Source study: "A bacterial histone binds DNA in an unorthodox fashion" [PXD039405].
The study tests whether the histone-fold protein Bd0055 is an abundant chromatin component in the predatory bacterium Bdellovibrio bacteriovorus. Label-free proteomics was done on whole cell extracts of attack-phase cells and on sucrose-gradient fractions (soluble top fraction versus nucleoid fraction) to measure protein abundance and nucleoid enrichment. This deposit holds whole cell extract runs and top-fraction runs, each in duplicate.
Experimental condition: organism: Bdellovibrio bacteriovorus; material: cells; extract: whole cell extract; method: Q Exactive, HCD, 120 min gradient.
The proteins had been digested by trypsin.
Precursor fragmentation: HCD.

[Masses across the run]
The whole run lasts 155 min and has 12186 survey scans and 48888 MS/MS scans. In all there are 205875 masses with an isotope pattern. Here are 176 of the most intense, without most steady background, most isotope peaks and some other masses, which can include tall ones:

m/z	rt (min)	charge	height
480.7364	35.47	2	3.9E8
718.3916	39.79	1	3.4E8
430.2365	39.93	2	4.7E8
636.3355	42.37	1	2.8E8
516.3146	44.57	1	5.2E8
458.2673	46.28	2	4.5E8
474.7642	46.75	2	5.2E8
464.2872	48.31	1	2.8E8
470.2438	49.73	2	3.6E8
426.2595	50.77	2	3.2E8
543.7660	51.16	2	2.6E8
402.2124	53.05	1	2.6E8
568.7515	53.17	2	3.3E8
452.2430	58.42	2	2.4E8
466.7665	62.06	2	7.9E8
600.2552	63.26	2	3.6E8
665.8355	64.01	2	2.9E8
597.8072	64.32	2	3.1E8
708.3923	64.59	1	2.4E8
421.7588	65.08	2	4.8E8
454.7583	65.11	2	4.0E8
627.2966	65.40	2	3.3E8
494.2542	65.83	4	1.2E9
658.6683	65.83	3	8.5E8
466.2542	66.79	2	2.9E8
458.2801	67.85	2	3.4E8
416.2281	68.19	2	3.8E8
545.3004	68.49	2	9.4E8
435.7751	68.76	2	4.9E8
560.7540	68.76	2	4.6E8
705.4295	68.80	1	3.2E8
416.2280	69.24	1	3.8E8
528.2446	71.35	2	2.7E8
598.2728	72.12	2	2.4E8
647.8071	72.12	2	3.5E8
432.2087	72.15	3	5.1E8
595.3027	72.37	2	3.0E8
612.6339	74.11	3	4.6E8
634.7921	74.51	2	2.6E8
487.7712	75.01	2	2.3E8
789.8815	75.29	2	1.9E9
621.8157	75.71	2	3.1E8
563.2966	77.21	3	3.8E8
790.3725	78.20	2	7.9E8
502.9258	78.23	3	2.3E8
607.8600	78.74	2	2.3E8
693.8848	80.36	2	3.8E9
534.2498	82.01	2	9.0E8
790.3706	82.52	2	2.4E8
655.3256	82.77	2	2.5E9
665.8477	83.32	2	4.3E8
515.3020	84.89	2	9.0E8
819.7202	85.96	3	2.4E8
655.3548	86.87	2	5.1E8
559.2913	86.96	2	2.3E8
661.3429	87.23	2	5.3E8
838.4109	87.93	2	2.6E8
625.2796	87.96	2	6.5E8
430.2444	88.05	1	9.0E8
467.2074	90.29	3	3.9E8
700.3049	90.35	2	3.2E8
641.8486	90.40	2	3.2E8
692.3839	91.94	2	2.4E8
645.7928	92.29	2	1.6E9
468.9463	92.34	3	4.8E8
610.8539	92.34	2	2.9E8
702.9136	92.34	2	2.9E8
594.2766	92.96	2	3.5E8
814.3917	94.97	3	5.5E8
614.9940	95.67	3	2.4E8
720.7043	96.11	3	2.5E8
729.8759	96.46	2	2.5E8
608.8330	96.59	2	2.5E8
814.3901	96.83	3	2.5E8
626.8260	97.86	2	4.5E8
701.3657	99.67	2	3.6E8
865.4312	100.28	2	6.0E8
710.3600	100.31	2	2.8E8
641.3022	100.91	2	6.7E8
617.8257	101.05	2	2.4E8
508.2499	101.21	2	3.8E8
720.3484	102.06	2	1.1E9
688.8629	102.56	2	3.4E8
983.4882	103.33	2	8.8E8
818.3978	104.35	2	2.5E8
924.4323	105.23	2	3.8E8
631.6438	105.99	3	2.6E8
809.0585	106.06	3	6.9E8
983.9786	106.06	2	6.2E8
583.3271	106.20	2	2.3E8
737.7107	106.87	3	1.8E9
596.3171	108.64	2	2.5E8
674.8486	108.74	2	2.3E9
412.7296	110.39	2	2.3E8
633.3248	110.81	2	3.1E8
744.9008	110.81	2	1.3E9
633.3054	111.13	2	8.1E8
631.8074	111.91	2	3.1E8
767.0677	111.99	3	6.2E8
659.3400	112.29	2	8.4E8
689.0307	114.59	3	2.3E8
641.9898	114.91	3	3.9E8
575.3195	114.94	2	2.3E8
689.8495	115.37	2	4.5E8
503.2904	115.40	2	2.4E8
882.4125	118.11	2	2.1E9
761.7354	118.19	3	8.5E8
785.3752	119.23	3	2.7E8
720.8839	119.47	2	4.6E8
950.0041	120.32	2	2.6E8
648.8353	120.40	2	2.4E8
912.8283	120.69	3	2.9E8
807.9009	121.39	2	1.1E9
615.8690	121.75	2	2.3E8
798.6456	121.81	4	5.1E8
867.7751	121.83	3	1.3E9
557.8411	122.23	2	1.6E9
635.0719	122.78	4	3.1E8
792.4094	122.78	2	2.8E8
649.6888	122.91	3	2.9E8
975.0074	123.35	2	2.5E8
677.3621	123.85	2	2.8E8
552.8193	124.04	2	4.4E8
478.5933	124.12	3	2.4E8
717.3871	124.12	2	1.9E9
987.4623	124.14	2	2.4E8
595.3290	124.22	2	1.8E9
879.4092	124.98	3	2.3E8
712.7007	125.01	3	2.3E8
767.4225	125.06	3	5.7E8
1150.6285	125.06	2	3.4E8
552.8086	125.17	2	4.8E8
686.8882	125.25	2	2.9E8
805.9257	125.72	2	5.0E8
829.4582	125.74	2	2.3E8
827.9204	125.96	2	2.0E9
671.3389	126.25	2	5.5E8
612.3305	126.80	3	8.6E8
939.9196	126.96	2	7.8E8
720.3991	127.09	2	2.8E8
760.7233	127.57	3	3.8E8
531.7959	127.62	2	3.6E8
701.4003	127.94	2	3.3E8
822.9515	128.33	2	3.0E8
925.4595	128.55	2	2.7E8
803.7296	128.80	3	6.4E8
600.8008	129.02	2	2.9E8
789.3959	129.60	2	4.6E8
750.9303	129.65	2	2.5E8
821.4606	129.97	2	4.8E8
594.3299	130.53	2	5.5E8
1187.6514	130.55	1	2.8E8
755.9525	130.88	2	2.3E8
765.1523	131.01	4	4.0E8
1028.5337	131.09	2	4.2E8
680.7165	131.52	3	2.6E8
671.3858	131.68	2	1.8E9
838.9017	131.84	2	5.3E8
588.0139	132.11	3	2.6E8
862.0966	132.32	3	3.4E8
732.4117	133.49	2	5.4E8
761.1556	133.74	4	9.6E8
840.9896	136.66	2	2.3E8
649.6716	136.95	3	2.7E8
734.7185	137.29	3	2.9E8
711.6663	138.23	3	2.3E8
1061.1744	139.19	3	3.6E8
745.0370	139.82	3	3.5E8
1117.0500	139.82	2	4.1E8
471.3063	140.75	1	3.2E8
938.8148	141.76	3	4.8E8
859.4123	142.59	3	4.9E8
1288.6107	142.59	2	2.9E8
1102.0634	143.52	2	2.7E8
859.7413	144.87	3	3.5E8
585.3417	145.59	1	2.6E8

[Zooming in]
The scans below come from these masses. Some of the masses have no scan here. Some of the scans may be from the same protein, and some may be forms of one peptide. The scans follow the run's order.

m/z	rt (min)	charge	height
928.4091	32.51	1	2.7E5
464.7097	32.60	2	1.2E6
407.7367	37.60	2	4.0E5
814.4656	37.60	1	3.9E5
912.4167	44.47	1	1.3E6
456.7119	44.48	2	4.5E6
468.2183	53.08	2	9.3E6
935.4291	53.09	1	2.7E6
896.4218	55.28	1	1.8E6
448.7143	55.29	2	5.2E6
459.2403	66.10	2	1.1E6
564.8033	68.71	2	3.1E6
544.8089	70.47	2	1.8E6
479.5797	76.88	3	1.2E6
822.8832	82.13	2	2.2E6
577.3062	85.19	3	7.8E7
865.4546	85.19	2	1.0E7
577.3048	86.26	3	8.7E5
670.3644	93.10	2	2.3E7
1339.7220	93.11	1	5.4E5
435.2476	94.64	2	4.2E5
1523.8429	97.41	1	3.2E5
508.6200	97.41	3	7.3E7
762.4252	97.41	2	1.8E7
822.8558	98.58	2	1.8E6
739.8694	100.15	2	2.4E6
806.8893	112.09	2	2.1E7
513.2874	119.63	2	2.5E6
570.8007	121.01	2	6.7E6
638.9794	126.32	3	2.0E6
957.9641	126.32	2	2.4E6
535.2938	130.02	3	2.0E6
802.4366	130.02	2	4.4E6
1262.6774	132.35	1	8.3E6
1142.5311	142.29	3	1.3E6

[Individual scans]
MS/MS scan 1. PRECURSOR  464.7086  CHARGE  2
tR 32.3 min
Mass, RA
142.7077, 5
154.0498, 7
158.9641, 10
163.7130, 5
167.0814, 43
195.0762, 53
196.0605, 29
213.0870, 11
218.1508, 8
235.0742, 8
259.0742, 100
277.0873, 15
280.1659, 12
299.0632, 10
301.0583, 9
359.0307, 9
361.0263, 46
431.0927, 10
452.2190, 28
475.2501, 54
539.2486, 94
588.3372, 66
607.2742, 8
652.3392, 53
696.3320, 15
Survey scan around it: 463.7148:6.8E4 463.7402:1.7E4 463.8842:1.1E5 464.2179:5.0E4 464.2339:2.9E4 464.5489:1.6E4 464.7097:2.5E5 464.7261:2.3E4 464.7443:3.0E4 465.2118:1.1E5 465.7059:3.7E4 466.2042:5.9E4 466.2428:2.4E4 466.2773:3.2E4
Leading candidate: EM[Oxidation]ISSM[Oxidation]AK 0.99
From: Alanine dehydrogenase (alaDH, Q6MKC3)
Assigned peaks:
213.09  b2-64
218.15  y2
235.07  internal SM[Oxidation]
259.07  b2-18
277.09  b2
452.22  y4
475.25  y5-64
539.25  y5
588.34  y6-64
652.34  y6

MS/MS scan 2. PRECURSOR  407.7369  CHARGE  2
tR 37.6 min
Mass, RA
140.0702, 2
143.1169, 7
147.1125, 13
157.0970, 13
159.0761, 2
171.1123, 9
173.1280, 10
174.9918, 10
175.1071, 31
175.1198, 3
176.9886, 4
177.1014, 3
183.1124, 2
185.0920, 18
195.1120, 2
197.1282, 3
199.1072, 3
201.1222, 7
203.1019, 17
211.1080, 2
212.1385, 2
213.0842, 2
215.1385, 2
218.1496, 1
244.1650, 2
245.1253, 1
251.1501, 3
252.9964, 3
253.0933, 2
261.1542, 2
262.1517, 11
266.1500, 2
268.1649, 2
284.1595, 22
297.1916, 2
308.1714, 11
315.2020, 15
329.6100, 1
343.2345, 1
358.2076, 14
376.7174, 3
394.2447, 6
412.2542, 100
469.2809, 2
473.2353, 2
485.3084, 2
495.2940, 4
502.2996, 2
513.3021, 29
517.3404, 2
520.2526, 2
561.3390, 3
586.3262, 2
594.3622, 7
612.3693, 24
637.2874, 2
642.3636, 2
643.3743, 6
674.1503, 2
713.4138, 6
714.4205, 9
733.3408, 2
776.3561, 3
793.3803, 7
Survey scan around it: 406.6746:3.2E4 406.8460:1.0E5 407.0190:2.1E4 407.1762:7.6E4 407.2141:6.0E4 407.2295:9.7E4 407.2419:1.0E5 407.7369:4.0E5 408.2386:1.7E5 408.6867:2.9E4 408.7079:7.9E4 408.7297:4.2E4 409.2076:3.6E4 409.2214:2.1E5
Leading candidate: TTVTPPAK 0.99
From: Putative soluble lytic transglycosylase (mltE, Q6MNV6)
Assigned peaks:
147.11  y1
171.11  internal TP-28
175.11  a2
185.09  b2-18
195.11  internal PP
199.11  internal TP
201.12  y2-17
203.10  b2
218.15  y2
266.15  internal PPA
284.16  b3-18
297.19  y3-18
315.20  y3
394.24  y4-18
412.25  y4
495.29  y5-18
513.30  y5
594.36  y6-18
612.37  y6
713.41  y7

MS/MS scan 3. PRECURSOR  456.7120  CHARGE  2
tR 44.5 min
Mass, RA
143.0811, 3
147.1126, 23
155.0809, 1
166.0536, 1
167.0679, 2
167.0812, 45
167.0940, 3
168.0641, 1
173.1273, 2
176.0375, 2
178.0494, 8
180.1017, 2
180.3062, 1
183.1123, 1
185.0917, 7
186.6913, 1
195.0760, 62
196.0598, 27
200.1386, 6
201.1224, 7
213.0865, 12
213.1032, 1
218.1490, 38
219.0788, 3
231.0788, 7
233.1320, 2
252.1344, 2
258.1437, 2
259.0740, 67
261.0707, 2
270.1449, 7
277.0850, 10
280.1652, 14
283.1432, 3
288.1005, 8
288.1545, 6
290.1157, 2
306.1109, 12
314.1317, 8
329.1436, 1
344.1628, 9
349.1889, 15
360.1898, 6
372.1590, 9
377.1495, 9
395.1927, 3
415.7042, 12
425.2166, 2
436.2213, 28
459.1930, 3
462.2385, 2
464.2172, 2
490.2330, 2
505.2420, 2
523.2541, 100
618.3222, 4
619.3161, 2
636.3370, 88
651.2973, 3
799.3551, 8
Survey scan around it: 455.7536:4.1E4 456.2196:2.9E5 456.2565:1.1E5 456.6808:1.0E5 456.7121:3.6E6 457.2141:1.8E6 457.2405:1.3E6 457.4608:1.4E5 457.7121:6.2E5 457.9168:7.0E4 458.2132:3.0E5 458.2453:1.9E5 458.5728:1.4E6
Against scan 1, the neutral mass is about 15.99 Da lighter. Recurring here: that scan's b2 and y2. Moved by the same mass: that scan's y4 to 436.22, y5 to 523.25, y6 to 636.34.
Leading candidate: EM[Oxidation]ISSMAK 0.99
From: Alanine dehydrogenase (alaDH, Q6MKC3)
Assigned peaks:
147.11  y1
200.14  y2-18
201.12  y2-17
213.09  b2-64
218.15  y2
219.08  internal SM
259.07  b2-18
270.14  internal ISS-18
277.09  b2
288.10  internal SSM-18
288.15  internal ISS
290.12  internal SMA
306.11  internal SSM
349.19  y3
372.16  b3-18
377.15  internal SSMA
436.22  y4
459.19  b4-18
505.24  y5-18
523.25  y5
618.32  y6-18
619.32  y6-17
636.34  y6

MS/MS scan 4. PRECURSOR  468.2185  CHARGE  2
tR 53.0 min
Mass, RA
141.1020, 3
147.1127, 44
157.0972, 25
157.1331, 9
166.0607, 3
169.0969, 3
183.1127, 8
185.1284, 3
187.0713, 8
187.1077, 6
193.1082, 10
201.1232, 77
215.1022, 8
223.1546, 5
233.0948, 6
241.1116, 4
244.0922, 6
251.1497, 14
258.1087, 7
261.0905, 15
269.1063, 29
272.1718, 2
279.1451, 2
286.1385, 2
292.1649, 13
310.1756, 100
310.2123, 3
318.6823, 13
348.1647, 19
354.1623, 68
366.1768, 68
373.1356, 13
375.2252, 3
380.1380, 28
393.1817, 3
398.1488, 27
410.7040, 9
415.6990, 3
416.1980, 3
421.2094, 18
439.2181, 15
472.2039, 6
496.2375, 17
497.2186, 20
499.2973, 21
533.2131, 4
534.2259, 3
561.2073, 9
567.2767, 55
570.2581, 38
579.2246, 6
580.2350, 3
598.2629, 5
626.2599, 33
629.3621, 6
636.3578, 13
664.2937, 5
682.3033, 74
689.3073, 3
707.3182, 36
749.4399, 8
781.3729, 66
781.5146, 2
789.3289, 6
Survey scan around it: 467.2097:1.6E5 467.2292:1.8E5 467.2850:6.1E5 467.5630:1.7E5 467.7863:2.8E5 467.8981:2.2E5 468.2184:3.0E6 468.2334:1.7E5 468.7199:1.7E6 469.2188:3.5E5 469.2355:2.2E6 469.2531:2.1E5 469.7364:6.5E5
Leading candidate: DLHMEYK 0.99
From: Alanine dehydrogenase (alaDH, Q6MKC3)
Assigned peaks:
147.11  y1
201.12  a2
223.15  internal LH-28
233.09  internal ME-28
241.11  internal HM-28
251.15  internal LH
261.09  internal ME
269.11  internal HM
292.16  y2-18
310.18  y2
348.16  b3-18
354.16  y5^2
366.18  b3
380.14  internal HME-18
398.15  internal HME
410.70  y6^2
421.21  y3-18
439.22  y3
497.22  b4
570.26  y4
598.26  a5
626.26  b5
689.31  y5-18
707.32  y5
789.33  b6

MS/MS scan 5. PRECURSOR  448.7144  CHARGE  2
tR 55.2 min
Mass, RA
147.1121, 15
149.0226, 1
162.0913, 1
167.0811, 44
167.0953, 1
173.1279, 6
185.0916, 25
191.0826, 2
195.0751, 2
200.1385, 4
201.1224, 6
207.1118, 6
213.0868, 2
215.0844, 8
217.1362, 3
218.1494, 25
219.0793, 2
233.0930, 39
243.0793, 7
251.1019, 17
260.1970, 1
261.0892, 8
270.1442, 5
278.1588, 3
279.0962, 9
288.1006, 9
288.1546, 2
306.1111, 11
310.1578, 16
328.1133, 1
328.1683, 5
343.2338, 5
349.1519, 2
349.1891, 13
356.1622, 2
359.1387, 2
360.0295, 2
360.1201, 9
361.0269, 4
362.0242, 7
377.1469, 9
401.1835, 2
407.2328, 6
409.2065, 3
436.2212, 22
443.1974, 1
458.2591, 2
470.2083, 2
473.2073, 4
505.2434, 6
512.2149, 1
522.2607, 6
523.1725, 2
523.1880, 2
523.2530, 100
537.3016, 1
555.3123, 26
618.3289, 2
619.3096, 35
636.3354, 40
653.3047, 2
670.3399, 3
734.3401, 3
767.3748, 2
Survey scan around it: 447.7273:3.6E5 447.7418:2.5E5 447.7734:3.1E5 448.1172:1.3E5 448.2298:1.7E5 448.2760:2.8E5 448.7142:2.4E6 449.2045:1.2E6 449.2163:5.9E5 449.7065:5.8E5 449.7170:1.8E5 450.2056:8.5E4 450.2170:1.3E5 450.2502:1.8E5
Against scan 3, this peptide measures about 16.00 Da lighter. Shared peaks include that scan's y1, y2, y3, y4, y5 and y6. Shifted by that mass: scan 3's b2 to 261.09.
Leading candidate: EMISSMAK 0.99
From: Alanine dehydrogenase (alaDH, Q6MKC3)
Assigned peaks:
147.11  y1
191.08  internal SM-28
200.14  y2-18
201.12  y2-17
218.15  y2
219.08  internal SM
233.09  a2
243.08  b2-18
261.09  b2
270.14  internal ISS-18
288.10  internal SSM-18
288.15  internal ISS
306.11  internal SSM
310.16  y6-17^2
349.19  y3
356.16  b3-18
377.15  internal SSMA
436.22  y4
443.20  b4-18
505.24  y5-18
523.25  y5
618.33  y6-18
619.31  y6-17
636.34  y6
767.37  y7

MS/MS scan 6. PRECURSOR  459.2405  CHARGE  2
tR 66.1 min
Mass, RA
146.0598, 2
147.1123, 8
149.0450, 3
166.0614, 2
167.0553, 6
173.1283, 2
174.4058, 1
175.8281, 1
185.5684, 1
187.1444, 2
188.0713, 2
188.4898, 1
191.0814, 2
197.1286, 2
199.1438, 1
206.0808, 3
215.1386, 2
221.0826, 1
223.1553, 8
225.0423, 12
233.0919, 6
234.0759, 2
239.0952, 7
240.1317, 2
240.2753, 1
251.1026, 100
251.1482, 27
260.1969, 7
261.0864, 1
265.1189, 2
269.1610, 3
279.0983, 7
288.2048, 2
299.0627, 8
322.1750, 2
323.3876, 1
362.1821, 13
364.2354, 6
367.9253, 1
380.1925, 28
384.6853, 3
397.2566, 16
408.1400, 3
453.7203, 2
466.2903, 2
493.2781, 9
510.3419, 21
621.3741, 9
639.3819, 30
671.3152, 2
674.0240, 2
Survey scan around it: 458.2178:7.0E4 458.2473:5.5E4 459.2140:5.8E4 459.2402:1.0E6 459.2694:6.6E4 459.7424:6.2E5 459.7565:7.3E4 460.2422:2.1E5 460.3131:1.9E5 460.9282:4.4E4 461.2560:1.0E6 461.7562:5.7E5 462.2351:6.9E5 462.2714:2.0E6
Leading candidate: DYEIHLK 0.99
From: Putative soluble lytic transglycosylase (mltE, Q6MNV6)
Assigned peaks:
147.11  y1
223.16  internal IH-28
251.10  a2
251.15  internal IH
260.20  y2
261.09  b2-18
279.10  b2
362.18  internal EIH-18
364.24  internal IHL
380.19  internal EIH
397.26  y3
408.14  b3
493.28  internal EIHL
510.34  y4
621.37  y5-18
639.38  y5

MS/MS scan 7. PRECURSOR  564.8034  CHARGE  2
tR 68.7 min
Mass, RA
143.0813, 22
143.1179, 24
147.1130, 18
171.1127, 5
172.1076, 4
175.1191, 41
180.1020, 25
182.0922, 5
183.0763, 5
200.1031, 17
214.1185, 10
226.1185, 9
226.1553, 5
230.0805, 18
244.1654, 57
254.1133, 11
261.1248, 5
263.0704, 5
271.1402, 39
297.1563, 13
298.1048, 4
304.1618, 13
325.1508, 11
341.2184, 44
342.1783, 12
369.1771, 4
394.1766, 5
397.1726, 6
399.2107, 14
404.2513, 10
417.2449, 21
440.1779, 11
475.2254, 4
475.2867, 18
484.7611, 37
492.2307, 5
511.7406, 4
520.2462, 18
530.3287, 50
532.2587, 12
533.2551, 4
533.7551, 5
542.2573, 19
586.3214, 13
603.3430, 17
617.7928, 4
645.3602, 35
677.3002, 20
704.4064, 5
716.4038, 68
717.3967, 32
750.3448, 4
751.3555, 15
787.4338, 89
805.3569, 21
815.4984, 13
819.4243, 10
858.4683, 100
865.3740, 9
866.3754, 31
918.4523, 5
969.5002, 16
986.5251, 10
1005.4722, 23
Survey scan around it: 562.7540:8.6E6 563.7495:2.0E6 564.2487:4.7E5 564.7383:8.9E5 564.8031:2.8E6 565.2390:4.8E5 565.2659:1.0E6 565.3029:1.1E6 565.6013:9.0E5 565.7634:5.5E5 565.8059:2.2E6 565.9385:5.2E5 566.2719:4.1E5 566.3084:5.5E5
Leading candidate: AAQAAADLIER 0.99
From: Putative soluble lytic transglycosylase (mltE, Q6MNV6)
Assigned peaks:
143.08  b2
172.11  internal AQ-28
175.12  y1
200.10  internal AQ
214.12  internal AAA
254.11  b3-17
271.14  b3
304.16  y2
325.15  b4-17
342.18  b4
417.24  y3
484.76  y9-18^2
530.33  y4
645.36  y5
716.40  y6
787.43  y7
858.47  y8
969.50  y9-17
986.53  y9

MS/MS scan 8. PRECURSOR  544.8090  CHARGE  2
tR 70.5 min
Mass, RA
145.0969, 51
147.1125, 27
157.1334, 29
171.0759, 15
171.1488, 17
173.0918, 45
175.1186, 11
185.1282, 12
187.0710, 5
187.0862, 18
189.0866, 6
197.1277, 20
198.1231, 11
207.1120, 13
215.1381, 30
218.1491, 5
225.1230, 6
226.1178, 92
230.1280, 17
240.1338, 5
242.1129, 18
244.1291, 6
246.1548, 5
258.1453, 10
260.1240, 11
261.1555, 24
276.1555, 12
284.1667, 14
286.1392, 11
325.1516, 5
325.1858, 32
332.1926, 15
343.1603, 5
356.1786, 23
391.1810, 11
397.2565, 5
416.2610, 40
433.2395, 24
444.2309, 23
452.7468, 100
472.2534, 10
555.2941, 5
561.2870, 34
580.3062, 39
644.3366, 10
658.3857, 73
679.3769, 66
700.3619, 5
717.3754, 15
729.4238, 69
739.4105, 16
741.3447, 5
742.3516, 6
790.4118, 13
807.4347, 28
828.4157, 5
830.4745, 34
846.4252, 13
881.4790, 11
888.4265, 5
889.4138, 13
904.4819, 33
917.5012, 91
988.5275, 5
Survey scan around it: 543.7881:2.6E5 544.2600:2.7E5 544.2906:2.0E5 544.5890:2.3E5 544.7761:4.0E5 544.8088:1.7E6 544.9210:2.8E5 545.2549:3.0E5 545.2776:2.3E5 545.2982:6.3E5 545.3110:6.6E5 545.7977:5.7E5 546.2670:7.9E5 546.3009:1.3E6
Leading candidate: LAPQVFTANK 0.99
From: Putative soluble lytic transglycosylase (mltE, Q6MNV6)
Assigned peaks:
147.11  y1
157.13  a2
185.13  b2
244.13  y2-17
261.16  y2
325.19  internal PQV
332.19  y3
433.24  y4
444.23  y8-17^2
452.75  y8^2
472.25  internal PQVF
580.31  y5
644.34  internal PQVFTA
679.38  y6
739.41  b7-18
790.41  y7-17
807.43  y7
904.48  y8
Apparently also in the isolation window: TASTALEGIAR, 2+, precursor 545.30. Ions: b2 173.09, y1 175.12, y2 246.15, b3 260.12, y4 416.26, y6 658.39, y7 729.42, y8 830.47, y9 917.50

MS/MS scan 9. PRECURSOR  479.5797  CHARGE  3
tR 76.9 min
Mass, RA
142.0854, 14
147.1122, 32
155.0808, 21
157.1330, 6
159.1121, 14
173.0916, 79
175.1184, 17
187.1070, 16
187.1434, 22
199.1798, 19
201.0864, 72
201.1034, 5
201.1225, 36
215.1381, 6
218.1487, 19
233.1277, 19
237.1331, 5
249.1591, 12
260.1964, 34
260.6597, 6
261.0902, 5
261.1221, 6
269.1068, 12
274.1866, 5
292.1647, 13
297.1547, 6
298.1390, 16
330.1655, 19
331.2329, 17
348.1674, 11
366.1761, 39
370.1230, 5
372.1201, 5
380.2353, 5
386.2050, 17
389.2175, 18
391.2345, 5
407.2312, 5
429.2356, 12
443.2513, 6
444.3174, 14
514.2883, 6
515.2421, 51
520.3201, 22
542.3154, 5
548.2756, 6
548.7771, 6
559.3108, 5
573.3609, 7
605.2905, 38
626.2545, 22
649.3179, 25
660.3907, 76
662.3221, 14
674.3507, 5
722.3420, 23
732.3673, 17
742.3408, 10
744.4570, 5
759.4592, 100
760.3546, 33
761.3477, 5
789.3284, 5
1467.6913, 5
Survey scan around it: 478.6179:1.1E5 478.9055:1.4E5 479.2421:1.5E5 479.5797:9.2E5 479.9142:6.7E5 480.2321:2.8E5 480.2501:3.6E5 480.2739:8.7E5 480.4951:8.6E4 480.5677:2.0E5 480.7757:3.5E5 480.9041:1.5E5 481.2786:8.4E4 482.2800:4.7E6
Compared with scan 4, the neutral mass is about 501.29 Da heavier. Recurring here: that scan's b3, b5 and b6.
Leading candidate: DLHMEYKPYKI 0.90
From: Alanine dehydrogenase (alaDH, Q6MKC3)
Assigned peaks:
201.12  a2
260.20  y2
260.66  y4^2
348.17  b3-18
366.18  b3
520.32  y4
626.25  b5
789.33  b6

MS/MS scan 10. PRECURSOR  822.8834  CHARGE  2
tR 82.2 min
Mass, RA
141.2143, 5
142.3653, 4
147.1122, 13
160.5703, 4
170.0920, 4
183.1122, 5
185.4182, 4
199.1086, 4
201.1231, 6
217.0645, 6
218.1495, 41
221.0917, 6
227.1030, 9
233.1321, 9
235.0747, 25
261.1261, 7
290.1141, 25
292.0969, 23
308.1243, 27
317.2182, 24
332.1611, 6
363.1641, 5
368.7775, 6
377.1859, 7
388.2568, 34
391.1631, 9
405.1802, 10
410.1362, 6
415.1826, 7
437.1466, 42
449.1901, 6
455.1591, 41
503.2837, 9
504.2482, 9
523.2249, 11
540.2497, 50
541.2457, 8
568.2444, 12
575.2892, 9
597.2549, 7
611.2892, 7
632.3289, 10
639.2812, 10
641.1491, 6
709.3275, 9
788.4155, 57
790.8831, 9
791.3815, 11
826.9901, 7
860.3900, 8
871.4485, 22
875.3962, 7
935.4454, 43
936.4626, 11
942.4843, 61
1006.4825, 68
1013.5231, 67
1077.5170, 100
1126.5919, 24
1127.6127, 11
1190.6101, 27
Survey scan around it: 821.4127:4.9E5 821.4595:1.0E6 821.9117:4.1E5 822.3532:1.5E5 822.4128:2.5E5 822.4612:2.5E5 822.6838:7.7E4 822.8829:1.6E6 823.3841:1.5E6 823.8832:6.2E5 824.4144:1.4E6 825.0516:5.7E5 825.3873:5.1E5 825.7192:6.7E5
Leading candidate: YGSM[Oxidation]IAAM[Oxidation]GVEDAVAK 0.50; or YGSM[Oxidation]LAAM[Oxidation]GVEDAVAK 0.50
From: Alanine dehydrogenase (alaDH, Q6MKC3)
Assigned peaks (first sequence):
147.11  y1
201.12  y2-17
217.06  internal SM[Oxidation]-18
218.15  y2
221.09  b2
233.13  internal M[Oxidation]I-28
235.07  internal SM[Oxidation]
261.13  internal M[Oxidation]I
290.11  b3-18
292.10  internal GSM[Oxidation]
308.12  b3
317.22  y3
332.16  internal M[Oxidation]IA
388.26  y4
391.16  b4-64
405.18  internal GSM[Oxidation]I
415.18  internal VEDA
437.15  b4-18
455.16  b4
503.28  y5
504.25  b5-64
540.25  a5
568.24  b5
611.29  a6
632.33  y6
639.28  b6
788.42  y8
790.88  p-64^2
791.38  p-64^2 iso1
871.45  y9-64
935.45  y9
942.48  y10-64
1006.48  y10
1013.52  y11-64
1077.52  y11
1190.61  y12

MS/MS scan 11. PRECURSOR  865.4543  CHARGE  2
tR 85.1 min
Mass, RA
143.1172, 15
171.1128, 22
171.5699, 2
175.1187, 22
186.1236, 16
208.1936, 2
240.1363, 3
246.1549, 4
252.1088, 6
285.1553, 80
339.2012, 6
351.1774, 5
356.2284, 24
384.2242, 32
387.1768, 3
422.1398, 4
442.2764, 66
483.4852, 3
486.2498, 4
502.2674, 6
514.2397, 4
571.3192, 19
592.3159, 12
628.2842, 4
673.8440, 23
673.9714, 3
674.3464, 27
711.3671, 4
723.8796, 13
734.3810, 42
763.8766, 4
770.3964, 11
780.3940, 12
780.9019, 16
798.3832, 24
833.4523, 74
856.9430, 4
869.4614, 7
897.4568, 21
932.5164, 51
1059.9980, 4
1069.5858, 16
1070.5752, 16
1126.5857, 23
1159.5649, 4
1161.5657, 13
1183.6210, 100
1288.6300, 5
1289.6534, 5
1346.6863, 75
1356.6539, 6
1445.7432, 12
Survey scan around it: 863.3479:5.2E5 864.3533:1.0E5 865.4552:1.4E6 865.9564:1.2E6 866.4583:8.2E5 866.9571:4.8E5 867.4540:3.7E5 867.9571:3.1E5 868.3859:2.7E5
Leading candidate: GLNVYGGHVVYEPVAR 0.99
From: Alanine dehydrogenase (alaDH, Q6MKC3)
Assigned peaks:
143.12  a2
171.11  b2
175.12  y1
246.15  y2
252.11  internal GGH
285.16  b3
351.18  internal GGHV
356.23  a4
384.22  b4
442.28  y4
571.32  y5
592.32  y11^2
673.84  y12^2
674.35  y12^2 iso1
734.38  y6
770.40  a8
780.39  y14^2
780.90  y14^2 iso1
798.38  b8
833.45  y7
856.94  p-17^2
869.46  a9
897.46  b9
932.52  y8
1069.59  y9
1126.59  y10
1183.62  y11
1288.63  b12
1346.69  y12
1445.74  y13

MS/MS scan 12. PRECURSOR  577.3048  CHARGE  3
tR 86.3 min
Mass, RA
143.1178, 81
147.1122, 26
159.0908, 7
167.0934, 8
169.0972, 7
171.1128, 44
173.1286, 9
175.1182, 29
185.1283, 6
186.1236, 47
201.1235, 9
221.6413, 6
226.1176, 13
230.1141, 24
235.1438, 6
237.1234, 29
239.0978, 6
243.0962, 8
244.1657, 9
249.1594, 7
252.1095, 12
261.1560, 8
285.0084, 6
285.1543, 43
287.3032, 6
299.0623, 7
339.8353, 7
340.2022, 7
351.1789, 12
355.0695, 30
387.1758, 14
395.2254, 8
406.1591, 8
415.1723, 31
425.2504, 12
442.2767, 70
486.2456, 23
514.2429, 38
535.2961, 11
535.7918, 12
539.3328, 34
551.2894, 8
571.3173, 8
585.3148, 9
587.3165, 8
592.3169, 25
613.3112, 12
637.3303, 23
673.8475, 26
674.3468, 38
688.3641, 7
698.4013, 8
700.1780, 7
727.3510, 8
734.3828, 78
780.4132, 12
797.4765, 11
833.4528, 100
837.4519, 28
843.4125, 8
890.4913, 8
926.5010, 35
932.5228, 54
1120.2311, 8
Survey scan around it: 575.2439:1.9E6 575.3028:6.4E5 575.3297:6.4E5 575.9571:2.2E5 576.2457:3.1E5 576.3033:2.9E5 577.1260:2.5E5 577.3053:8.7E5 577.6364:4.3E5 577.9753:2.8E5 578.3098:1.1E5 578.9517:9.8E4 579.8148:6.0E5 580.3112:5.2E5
The same neutral mass as scan 11, in a different charge state. Shared peaks include scan 11's y1, y4, y5, y6, y7, y8, y11^2 and y12^2.
Leading candidate: GLNVYGGHVVYEPVAR 0.99
From: Alanine dehydrogenase (alaDH, Q6MKC3)
Assigned peaks:
143.12  a2
171.11  b2
175.12  y1
221.64  y4^2
252.11  internal GGH
285.15  b3
351.18  internal GGHV
415.17  internal YGGH
425.25  y4-17
442.28  y4
535.30  y9^2
571.32  y5
592.32  y11^2
673.85  y12^2
674.35  y12^2 iso1
734.38  y6
780.41  y14^2
833.45  y7
932.52  y8

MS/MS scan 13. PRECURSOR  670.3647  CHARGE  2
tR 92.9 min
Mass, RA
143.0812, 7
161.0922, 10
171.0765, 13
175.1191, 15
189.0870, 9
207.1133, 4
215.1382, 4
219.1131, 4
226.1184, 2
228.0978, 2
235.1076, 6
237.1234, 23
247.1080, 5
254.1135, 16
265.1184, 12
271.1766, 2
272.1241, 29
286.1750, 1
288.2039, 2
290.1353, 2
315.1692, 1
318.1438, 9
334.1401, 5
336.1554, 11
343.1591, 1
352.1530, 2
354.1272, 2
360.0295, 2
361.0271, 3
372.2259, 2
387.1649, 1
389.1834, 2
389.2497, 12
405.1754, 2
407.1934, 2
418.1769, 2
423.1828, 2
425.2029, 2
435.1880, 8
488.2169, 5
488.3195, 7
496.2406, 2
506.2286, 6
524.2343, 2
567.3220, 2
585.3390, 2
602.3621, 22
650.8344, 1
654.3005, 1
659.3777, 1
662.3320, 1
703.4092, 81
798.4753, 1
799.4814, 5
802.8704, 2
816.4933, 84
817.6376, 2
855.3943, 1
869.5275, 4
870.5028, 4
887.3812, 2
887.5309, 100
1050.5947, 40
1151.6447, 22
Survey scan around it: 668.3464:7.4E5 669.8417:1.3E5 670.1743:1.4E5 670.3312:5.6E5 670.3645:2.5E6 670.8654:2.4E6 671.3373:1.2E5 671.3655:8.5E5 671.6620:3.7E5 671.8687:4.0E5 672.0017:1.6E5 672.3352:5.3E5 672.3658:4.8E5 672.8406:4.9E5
Leading candidate: TSTYALTNVTLR 0.99
From: Alanine dehydrogenase (alaDH, Q6MKC3)
Assigned peaks:
161.09  a2
171.08  b2-18
175.12  y1
189.09  b2
207.11  internal YA-28
215.14  internal LT
235.11  internal YA
237.12  internal TY-28
247.11  internal TY-18
265.12  internal TY
271.18  y2-17
272.12  b3-18
286.18  internal ALT
288.20  y2
290.14  b3
315.17  internal TNV
318.14  internal TYA-18
334.14  internal STY-18
336.16  internal TYA
352.15  internal STY
372.23  y3-17
389.25  y3
435.19  b4-18
488.32  y4
496.24  a5
506.23  b5-18
524.23  b5
567.32  y10-18^2
585.34  y5-17
602.36  y5
703.41  y6
816.49  y7
869.53  y8-18
870.50  y8-17
887.53  y8
1050.59  y9
1151.64  y10

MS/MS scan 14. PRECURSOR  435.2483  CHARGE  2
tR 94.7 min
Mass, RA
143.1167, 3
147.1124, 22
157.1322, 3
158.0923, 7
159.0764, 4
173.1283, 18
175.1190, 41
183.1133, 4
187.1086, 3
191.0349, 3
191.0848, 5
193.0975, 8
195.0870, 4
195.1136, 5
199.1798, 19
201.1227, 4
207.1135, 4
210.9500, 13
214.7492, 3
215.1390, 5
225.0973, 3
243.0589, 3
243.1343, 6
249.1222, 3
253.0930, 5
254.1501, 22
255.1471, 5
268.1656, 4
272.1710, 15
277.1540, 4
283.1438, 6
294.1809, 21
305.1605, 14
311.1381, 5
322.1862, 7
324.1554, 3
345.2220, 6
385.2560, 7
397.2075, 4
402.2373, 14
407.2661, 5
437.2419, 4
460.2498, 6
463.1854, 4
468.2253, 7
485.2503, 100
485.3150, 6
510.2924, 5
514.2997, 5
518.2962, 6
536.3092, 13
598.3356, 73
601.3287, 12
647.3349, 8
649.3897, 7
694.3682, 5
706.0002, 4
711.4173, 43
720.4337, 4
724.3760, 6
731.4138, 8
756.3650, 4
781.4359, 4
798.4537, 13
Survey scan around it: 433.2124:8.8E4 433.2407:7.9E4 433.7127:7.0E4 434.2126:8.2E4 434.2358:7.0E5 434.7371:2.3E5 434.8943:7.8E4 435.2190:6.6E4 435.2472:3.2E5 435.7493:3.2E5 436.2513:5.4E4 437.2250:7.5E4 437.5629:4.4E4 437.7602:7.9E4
Leading candidate: ASLIYFR 0.99
From: Putative soluble lytic transglycosylase (mltE, Q6MNV6)
Assigned peaks:
158.09  y1-17
159.08  b2
173.13  internal SL-28
175.12  y1
183.11  internal SL-18
201.12  internal SL
254.15  b3-18
277.15  internal IY
283.14  internal YF-28
305.16  y2-17
311.14  internal YF
322.19  y2
468.23  y3-17
485.25  y3
598.34  y4
711.42  y5
798.45  y6

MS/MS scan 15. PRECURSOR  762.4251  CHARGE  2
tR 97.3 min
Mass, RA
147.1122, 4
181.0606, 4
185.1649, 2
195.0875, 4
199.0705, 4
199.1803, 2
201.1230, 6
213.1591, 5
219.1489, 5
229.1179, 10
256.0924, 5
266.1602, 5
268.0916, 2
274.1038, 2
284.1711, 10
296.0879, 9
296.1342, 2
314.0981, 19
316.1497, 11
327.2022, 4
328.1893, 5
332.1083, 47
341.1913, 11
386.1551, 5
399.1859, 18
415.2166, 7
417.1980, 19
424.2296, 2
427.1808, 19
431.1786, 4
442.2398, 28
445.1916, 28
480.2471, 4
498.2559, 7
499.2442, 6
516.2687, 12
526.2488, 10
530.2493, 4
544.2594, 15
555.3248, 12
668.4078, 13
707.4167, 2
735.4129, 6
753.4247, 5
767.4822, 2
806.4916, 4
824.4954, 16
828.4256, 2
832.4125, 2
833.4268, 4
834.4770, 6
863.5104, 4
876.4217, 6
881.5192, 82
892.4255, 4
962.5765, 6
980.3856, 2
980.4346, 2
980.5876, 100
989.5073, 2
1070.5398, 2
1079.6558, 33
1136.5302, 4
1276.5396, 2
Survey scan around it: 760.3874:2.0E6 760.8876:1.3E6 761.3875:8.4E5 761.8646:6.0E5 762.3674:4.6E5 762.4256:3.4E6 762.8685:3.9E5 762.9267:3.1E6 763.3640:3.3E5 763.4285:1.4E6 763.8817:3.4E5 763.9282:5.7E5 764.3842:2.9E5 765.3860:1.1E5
Leading candidate: ESDLVVGGVLITGHK 0.99
From: Alanine dehydrogenase (alaDH, Q6MKC3)
Assigned peaks:
147.11  y1
185.16  internal LV-28
195.09  internal GH
199.07  b2-18
201.12  internal DL-28
213.16  internal LV
229.12  internal DL
266.16  y2-18
284.17  y2
296.13  internal TGH
314.10  b3-18
316.15  internal SDL
327.20  internal GGVL
332.11  b3
341.19  y3
415.22  internal SDLV
417.20  a4
424.23  y4-18
427.18  b4-18
442.24  y4
445.19  b4
516.27  a5
526.25  b5-18
544.26  b5
555.32  y5
668.41  y6
753.42  p-18^2
767.48  y7
806.49  y8-18
824.50  y8
863.51  y9-18
881.52  y9
962.58  y10-18
980.59  y10
1079.66  y11

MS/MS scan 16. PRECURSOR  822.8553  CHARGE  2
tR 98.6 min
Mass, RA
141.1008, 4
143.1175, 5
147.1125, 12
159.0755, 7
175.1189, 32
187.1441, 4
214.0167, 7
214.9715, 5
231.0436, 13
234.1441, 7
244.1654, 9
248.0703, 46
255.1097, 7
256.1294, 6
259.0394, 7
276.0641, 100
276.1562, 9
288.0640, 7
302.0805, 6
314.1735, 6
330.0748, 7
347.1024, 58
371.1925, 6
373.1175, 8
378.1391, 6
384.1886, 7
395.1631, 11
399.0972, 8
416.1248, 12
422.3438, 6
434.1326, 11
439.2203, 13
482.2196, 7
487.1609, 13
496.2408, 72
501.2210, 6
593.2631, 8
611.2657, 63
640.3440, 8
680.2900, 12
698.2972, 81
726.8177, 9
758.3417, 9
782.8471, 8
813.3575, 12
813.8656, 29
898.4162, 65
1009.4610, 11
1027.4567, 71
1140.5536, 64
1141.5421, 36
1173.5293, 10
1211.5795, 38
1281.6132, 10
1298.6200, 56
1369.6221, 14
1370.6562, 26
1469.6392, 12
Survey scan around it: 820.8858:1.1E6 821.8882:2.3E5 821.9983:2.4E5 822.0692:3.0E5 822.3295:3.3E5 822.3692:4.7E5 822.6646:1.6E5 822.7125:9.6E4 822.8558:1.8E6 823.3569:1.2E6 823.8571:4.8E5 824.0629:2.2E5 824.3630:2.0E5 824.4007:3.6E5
Leading candidate: unidentified

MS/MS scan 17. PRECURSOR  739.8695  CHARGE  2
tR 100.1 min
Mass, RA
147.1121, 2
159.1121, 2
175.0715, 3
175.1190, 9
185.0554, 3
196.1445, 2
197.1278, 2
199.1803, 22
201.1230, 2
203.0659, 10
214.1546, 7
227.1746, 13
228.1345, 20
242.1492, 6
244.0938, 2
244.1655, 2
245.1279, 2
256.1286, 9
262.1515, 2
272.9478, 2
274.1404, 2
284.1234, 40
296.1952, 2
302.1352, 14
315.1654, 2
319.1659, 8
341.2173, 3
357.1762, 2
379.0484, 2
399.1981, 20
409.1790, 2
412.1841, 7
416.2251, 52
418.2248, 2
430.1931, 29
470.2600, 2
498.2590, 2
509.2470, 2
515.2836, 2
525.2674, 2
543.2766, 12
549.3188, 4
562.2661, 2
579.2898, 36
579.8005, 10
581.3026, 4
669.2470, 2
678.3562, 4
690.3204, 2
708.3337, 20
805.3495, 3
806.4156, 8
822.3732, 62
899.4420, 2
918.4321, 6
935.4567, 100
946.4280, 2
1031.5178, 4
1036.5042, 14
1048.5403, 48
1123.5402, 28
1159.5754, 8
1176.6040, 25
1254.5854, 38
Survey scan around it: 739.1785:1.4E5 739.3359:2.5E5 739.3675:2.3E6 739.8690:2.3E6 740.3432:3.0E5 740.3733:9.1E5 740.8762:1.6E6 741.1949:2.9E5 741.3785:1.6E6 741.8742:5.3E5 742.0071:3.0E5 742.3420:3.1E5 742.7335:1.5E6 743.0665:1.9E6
Leading candidate: DSVQILNEYPGSR picked at isotope +1 0.99
From: Putative soluble lytic transglycosylase (mltE, Q6MNV6)
Assigned peaks:
175.07  a2
175.12  y1
185.06  b2-18
199.18  internal IL-28
203.07  b2
214.15  internal QI-28
227.17  internal IL
228.13  internal VQ
242.15  internal QI
244.09  internal NE
245.13  y2-17
262.15  y2
274.14  a3
284.12  b3-18
302.14  b3
315.17  internal SVQ
341.22  internal VQI
357.18  internal LNE
399.20  y4-17
412.18  b4-18
416.23  y4
430.19  b4
470.26  internal ILNE
515.28  a5
525.27  b5-18
543.28  b5
562.27  y5-17
579.29  y5
579.80  y10-18^2
690.32  y6-18
708.33  y6
805.35  y7-17
822.37  y7
899.44  b8
918.43  y8-17
935.46  y8
1031.52  y9-17
1048.54  y9
1159.58  b10
1176.60  y10

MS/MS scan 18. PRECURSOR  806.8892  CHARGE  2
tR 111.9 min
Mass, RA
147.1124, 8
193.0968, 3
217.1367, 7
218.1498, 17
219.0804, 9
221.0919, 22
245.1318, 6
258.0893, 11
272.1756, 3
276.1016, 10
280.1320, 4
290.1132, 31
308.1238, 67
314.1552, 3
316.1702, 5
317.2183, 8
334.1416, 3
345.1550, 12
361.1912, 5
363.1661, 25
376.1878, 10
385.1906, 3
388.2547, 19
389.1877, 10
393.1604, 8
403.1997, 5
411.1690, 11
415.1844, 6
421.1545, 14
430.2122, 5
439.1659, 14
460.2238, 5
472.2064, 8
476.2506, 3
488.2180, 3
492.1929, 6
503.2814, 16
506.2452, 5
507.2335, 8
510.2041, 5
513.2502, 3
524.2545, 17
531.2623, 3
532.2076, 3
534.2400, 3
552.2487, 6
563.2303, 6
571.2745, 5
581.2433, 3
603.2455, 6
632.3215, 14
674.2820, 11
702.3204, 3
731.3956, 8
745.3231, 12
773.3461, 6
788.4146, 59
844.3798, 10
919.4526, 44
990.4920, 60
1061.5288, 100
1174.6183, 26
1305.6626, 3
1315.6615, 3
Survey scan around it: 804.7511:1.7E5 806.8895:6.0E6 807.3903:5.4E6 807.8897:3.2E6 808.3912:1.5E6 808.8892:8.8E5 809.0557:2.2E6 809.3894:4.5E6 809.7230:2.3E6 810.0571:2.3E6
Leading candidate: YGSMIAAMGVEDAVAK 0.50; or YGSMLAAMGVEDAVAK 0.50
From: Alanine dehydrogenase (alaDH, Q6MKC3)
Assigned peaks (first sequence):
147.11  y1
193.10  a2
217.14  internal MI-28
218.15  y2
219.08  internal SM
221.09  b2
245.13  internal MI
258.09  internal GSM-18
276.10  internal GSM
280.13  a3
290.11  b3-18
308.12  b3
316.17  internal MIA
317.22  y3
388.25  y4
389.19  internal GSMI
403.20  internal SMIA
411.17  a4
415.18  internal VEDA
421.15  b4-18
439.17  b4
503.28  y5
524.25  a5
534.24  b5-18
552.25  b5
632.32  y6
731.40  y7
788.41  y8
919.45  y9
990.49  y10
1061.53  y11
1174.62  y12
1305.66  y13

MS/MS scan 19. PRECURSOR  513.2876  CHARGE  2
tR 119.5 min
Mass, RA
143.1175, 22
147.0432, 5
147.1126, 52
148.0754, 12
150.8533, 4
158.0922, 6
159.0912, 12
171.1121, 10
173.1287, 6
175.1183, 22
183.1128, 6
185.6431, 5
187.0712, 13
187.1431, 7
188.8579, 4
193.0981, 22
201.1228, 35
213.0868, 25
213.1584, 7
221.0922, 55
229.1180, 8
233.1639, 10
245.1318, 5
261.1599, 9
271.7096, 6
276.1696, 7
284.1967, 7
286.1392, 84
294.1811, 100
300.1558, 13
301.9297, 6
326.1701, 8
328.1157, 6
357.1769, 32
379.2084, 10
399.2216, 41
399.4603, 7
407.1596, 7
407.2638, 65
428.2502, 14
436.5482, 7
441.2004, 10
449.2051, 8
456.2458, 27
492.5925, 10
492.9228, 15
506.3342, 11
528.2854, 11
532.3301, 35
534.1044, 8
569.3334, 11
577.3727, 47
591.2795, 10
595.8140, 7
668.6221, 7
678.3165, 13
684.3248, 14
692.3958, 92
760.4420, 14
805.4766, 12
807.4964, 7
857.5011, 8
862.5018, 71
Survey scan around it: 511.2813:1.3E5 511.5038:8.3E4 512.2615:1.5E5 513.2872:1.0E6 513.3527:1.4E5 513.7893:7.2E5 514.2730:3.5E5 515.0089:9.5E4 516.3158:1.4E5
Leading candidate: YGIDAVLFK 0.99
From: Putative soluble lytic transglycosylase (mltE, Q6MNV6)
Assigned peaks:
143.12  internal GI-28
147.11  y1
171.11  internal GI
187.07  internal DA
193.10  a2
201.12  internal ID-28
213.16  internal VL
221.09  b2
229.12  internal ID
233.16  internal LF-28
261.16  internal LF
276.17  y2-18
284.20  internal AVL
286.14  internal GID
294.18  y2
300.16  internal IDA
357.18  internal GIDA
399.22  internal IDAV
407.26  y3
449.21  b4
506.33  y4
577.37  y5
692.40  y6
805.48  y7
862.50  y8

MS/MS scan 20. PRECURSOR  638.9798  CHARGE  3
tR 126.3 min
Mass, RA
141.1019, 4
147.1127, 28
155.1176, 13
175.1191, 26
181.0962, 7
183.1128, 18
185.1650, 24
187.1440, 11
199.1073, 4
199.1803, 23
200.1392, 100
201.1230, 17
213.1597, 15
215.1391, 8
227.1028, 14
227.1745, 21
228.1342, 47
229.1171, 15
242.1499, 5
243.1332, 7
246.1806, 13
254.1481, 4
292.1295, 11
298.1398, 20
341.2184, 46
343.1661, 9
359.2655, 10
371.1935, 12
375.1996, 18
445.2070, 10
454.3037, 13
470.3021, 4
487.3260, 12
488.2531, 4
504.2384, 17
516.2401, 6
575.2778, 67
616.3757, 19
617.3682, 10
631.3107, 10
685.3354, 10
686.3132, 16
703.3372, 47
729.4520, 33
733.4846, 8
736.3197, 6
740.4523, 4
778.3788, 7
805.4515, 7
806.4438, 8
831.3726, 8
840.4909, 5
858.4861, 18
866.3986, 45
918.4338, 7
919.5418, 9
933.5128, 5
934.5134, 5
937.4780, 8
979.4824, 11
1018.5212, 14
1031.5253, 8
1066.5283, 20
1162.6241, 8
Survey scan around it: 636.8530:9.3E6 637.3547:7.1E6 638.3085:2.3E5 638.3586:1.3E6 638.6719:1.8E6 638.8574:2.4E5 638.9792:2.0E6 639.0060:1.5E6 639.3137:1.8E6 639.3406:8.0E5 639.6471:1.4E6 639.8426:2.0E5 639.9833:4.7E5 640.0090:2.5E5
Leading candidate: IGYPEAFASLYQAEAER 0.99
From: Putative soluble lytic transglycosylase (mltE, Q6MNV6)
Assigned peaks:
175.12  y1
298.14  internal PEA
343.17  y6-18^2
375.20  y3
445.21  internal PEAF
504.24  y4
575.28  y5
631.31  b6
685.34  y6-18
686.31  y6-17
703.34  y6
778.38  b7
866.40  y7
918.43  b9-18
979.48  y8
1031.53  b10-18
1066.53  y9

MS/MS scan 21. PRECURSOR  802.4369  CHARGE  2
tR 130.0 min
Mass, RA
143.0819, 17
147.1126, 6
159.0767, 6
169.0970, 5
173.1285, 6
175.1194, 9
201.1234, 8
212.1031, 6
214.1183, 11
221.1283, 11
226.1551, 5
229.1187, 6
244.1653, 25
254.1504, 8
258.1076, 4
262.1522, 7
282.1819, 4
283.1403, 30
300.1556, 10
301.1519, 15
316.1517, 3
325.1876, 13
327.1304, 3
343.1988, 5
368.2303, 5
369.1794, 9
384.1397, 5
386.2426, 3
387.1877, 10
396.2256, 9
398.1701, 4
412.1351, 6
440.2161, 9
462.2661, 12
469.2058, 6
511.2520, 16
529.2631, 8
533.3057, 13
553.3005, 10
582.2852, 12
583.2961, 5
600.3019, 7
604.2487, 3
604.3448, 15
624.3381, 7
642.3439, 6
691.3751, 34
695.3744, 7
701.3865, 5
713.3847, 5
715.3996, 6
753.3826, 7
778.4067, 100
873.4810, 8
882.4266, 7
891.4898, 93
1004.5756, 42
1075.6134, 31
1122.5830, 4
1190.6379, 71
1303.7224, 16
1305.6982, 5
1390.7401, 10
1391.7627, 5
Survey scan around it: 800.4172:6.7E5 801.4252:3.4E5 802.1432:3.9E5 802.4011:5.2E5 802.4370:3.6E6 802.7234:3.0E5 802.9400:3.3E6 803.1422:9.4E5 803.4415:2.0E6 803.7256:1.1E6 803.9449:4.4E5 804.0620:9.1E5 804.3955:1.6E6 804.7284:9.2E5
Leading candidate: AAASIDALLSSAASLSR 0.99
From: Putative soluble lytic transglycosylase (mltE, Q6MNV6)
Assigned peaks:
143.08  b2
159.08  internal AS
173.13  internal SI-28
175.12  y1
201.12  internal SI
214.12  b3
229.12  internal ID
262.15  y2
283.14  b4-18
300.16  internal IDA
301.15  b4
316.15  internal SID
343.20  internal AASI
387.19  internal ASID
396.23  b5-18
462.27  y4
511.25  b6-18
529.26  b6
533.31  y5
582.29  b7-18
600.30  b7
604.34  y6
691.38  y7
695.37  b8-18
713.38  b8
778.41  y8
873.48  y9-18
891.49  y9
1004.58  y10
1075.61  y11
1190.64  y12
1303.72  y13

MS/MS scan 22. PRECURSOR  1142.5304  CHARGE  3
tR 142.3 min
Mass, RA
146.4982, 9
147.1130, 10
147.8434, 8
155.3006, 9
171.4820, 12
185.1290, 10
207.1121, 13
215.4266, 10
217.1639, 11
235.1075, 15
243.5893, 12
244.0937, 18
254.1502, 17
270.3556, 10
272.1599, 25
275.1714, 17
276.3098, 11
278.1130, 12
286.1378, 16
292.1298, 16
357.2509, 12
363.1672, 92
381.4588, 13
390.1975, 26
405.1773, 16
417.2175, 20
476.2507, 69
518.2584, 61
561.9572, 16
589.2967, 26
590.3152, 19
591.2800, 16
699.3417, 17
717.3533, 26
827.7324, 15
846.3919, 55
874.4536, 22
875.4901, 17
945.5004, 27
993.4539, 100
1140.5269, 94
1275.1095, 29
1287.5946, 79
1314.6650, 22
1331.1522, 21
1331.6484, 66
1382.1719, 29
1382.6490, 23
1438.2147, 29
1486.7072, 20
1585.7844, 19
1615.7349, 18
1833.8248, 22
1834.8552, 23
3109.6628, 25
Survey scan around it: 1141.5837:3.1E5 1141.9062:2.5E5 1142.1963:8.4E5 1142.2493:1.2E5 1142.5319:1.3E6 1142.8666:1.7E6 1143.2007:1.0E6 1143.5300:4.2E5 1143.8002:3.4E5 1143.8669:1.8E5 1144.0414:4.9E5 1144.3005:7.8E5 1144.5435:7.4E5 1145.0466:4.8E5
Leading candidate: AYQLLGDLAMLDNNYNEAQFFFEQAQDQK picked at isotope +1 0.75; or AYQLLGDLAMLDNN[Deamidated]YNEAQFFFEQAQDQK 0.10; or AYQLLGDLAMLDN[Deamidated]NYNEAQFFFEQAQDQK 0.10
From: Putative soluble lytic transglycosylase (mltE, Q6MNV6)
Assigned peaks (first sequence):
147.11  y1
185.13  internal LA
207.11  a2
235.11  b2
244.09  internal NE
275.17  y2
278.11  internal NY
286.14  internal LGD
292.13  internal YQ
363.17  b3
390.20  y3
405.18  internal FEQ
476.25  b4
518.26  y4
589.30  y5
699.34  y6-18
717.35  y6
846.39  y7
874.45  b8
945.50  b9
993.45  y8
1140.53  y9
1287.59  y10
1486.71  y12
1615.73  y13

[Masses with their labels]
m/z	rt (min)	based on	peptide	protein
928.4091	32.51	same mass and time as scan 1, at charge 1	EM[Oxidation]ISSM[Oxidation]AK	alaDH
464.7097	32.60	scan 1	EM[Oxidation]ISSM[Oxidation]AK	alaDH
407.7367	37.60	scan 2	TTVTPPAK	mltE
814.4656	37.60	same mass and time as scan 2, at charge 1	TTVTPPAK	mltE
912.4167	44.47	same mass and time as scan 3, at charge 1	EM[Oxidation]ISSMAK	alaDH
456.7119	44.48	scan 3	EM[Oxidation]ISSMAK	alaDH
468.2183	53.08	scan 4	DLHMEYK	alaDH
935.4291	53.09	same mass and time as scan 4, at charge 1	DLHMEYK	alaDH
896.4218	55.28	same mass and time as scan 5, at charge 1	EMISSMAK	alaDH
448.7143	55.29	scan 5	EMISSMAK	alaDH
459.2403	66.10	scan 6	DYEIHLK	mltE
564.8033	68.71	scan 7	AAQAAADLIER	mltE
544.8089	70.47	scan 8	LAPQVFTANK	mltE
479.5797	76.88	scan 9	DLHMEYKPYKI	alaDH
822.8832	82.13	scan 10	YGSM[Oxidation]IAAM[Oxidation]GVEDAVAK (I or L uncertain)	alaDH
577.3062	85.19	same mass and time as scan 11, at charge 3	GLNVYGGHVVYEPVAR	alaDH
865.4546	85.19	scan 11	GLNVYGGHVVYEPVAR	alaDH
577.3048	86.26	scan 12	GLNVYGGHVVYEPVAR	alaDH
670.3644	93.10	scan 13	TSTYALTNVTLR	alaDH
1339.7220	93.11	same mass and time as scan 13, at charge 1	TSTYALTNVTLR	alaDH
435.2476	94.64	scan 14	ASLIYFR	mltE
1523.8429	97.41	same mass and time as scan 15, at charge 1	ESDLVVGGVLITGHK	alaDH
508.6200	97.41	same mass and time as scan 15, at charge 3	ESDLVVGGVLITGHK	alaDH
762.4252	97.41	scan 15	ESDLVVGGVLITGHK	alaDH
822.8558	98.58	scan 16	unassigned	-
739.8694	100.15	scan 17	DSVQILNEYPGSR picked at isotope +1	mltE
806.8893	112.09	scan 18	YGSMIAAMGVEDAVAK (I or L uncertain)	alaDH
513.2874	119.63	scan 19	YGIDAVLFK	mltE
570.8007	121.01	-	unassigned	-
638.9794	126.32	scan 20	IGYPEAFASLYQAEAER	mltE
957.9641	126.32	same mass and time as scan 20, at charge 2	IGYPEAFASLYQAEAER	mltE
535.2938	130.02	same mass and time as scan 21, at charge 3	AAASIDALLSSAASLSR	mltE
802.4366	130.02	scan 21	AAASIDALLSSAASLSR	mltE
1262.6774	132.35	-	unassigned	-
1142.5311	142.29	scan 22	AYQLLGDLAMLDNNYNEAQFFFEQAQDQK picked at isotope +1 (uncertain)	mltE

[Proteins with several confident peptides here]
- Scans 1, 3, 4, 5, 9, 10, 11, 12, 13, 15 and 18: 7 peptides of Alanine dehydrogenase (alaDH, Q6MKC3). These scans cover residues 231-245, 253-260, 308-335 and 342-368 of its 368 residues.
- Scans 2, 6, 7, 8, 14, 17, 19, 20, 21 and 22: 10 peptides of Putative soluble lytic transglycosylase (mltE, Q6MNV6). These scans cover residues 57-63, 70-79, 152-168, 174-202, 219-226, 260-272, 386-392, 434-444 and 558-583 of its 742 residues.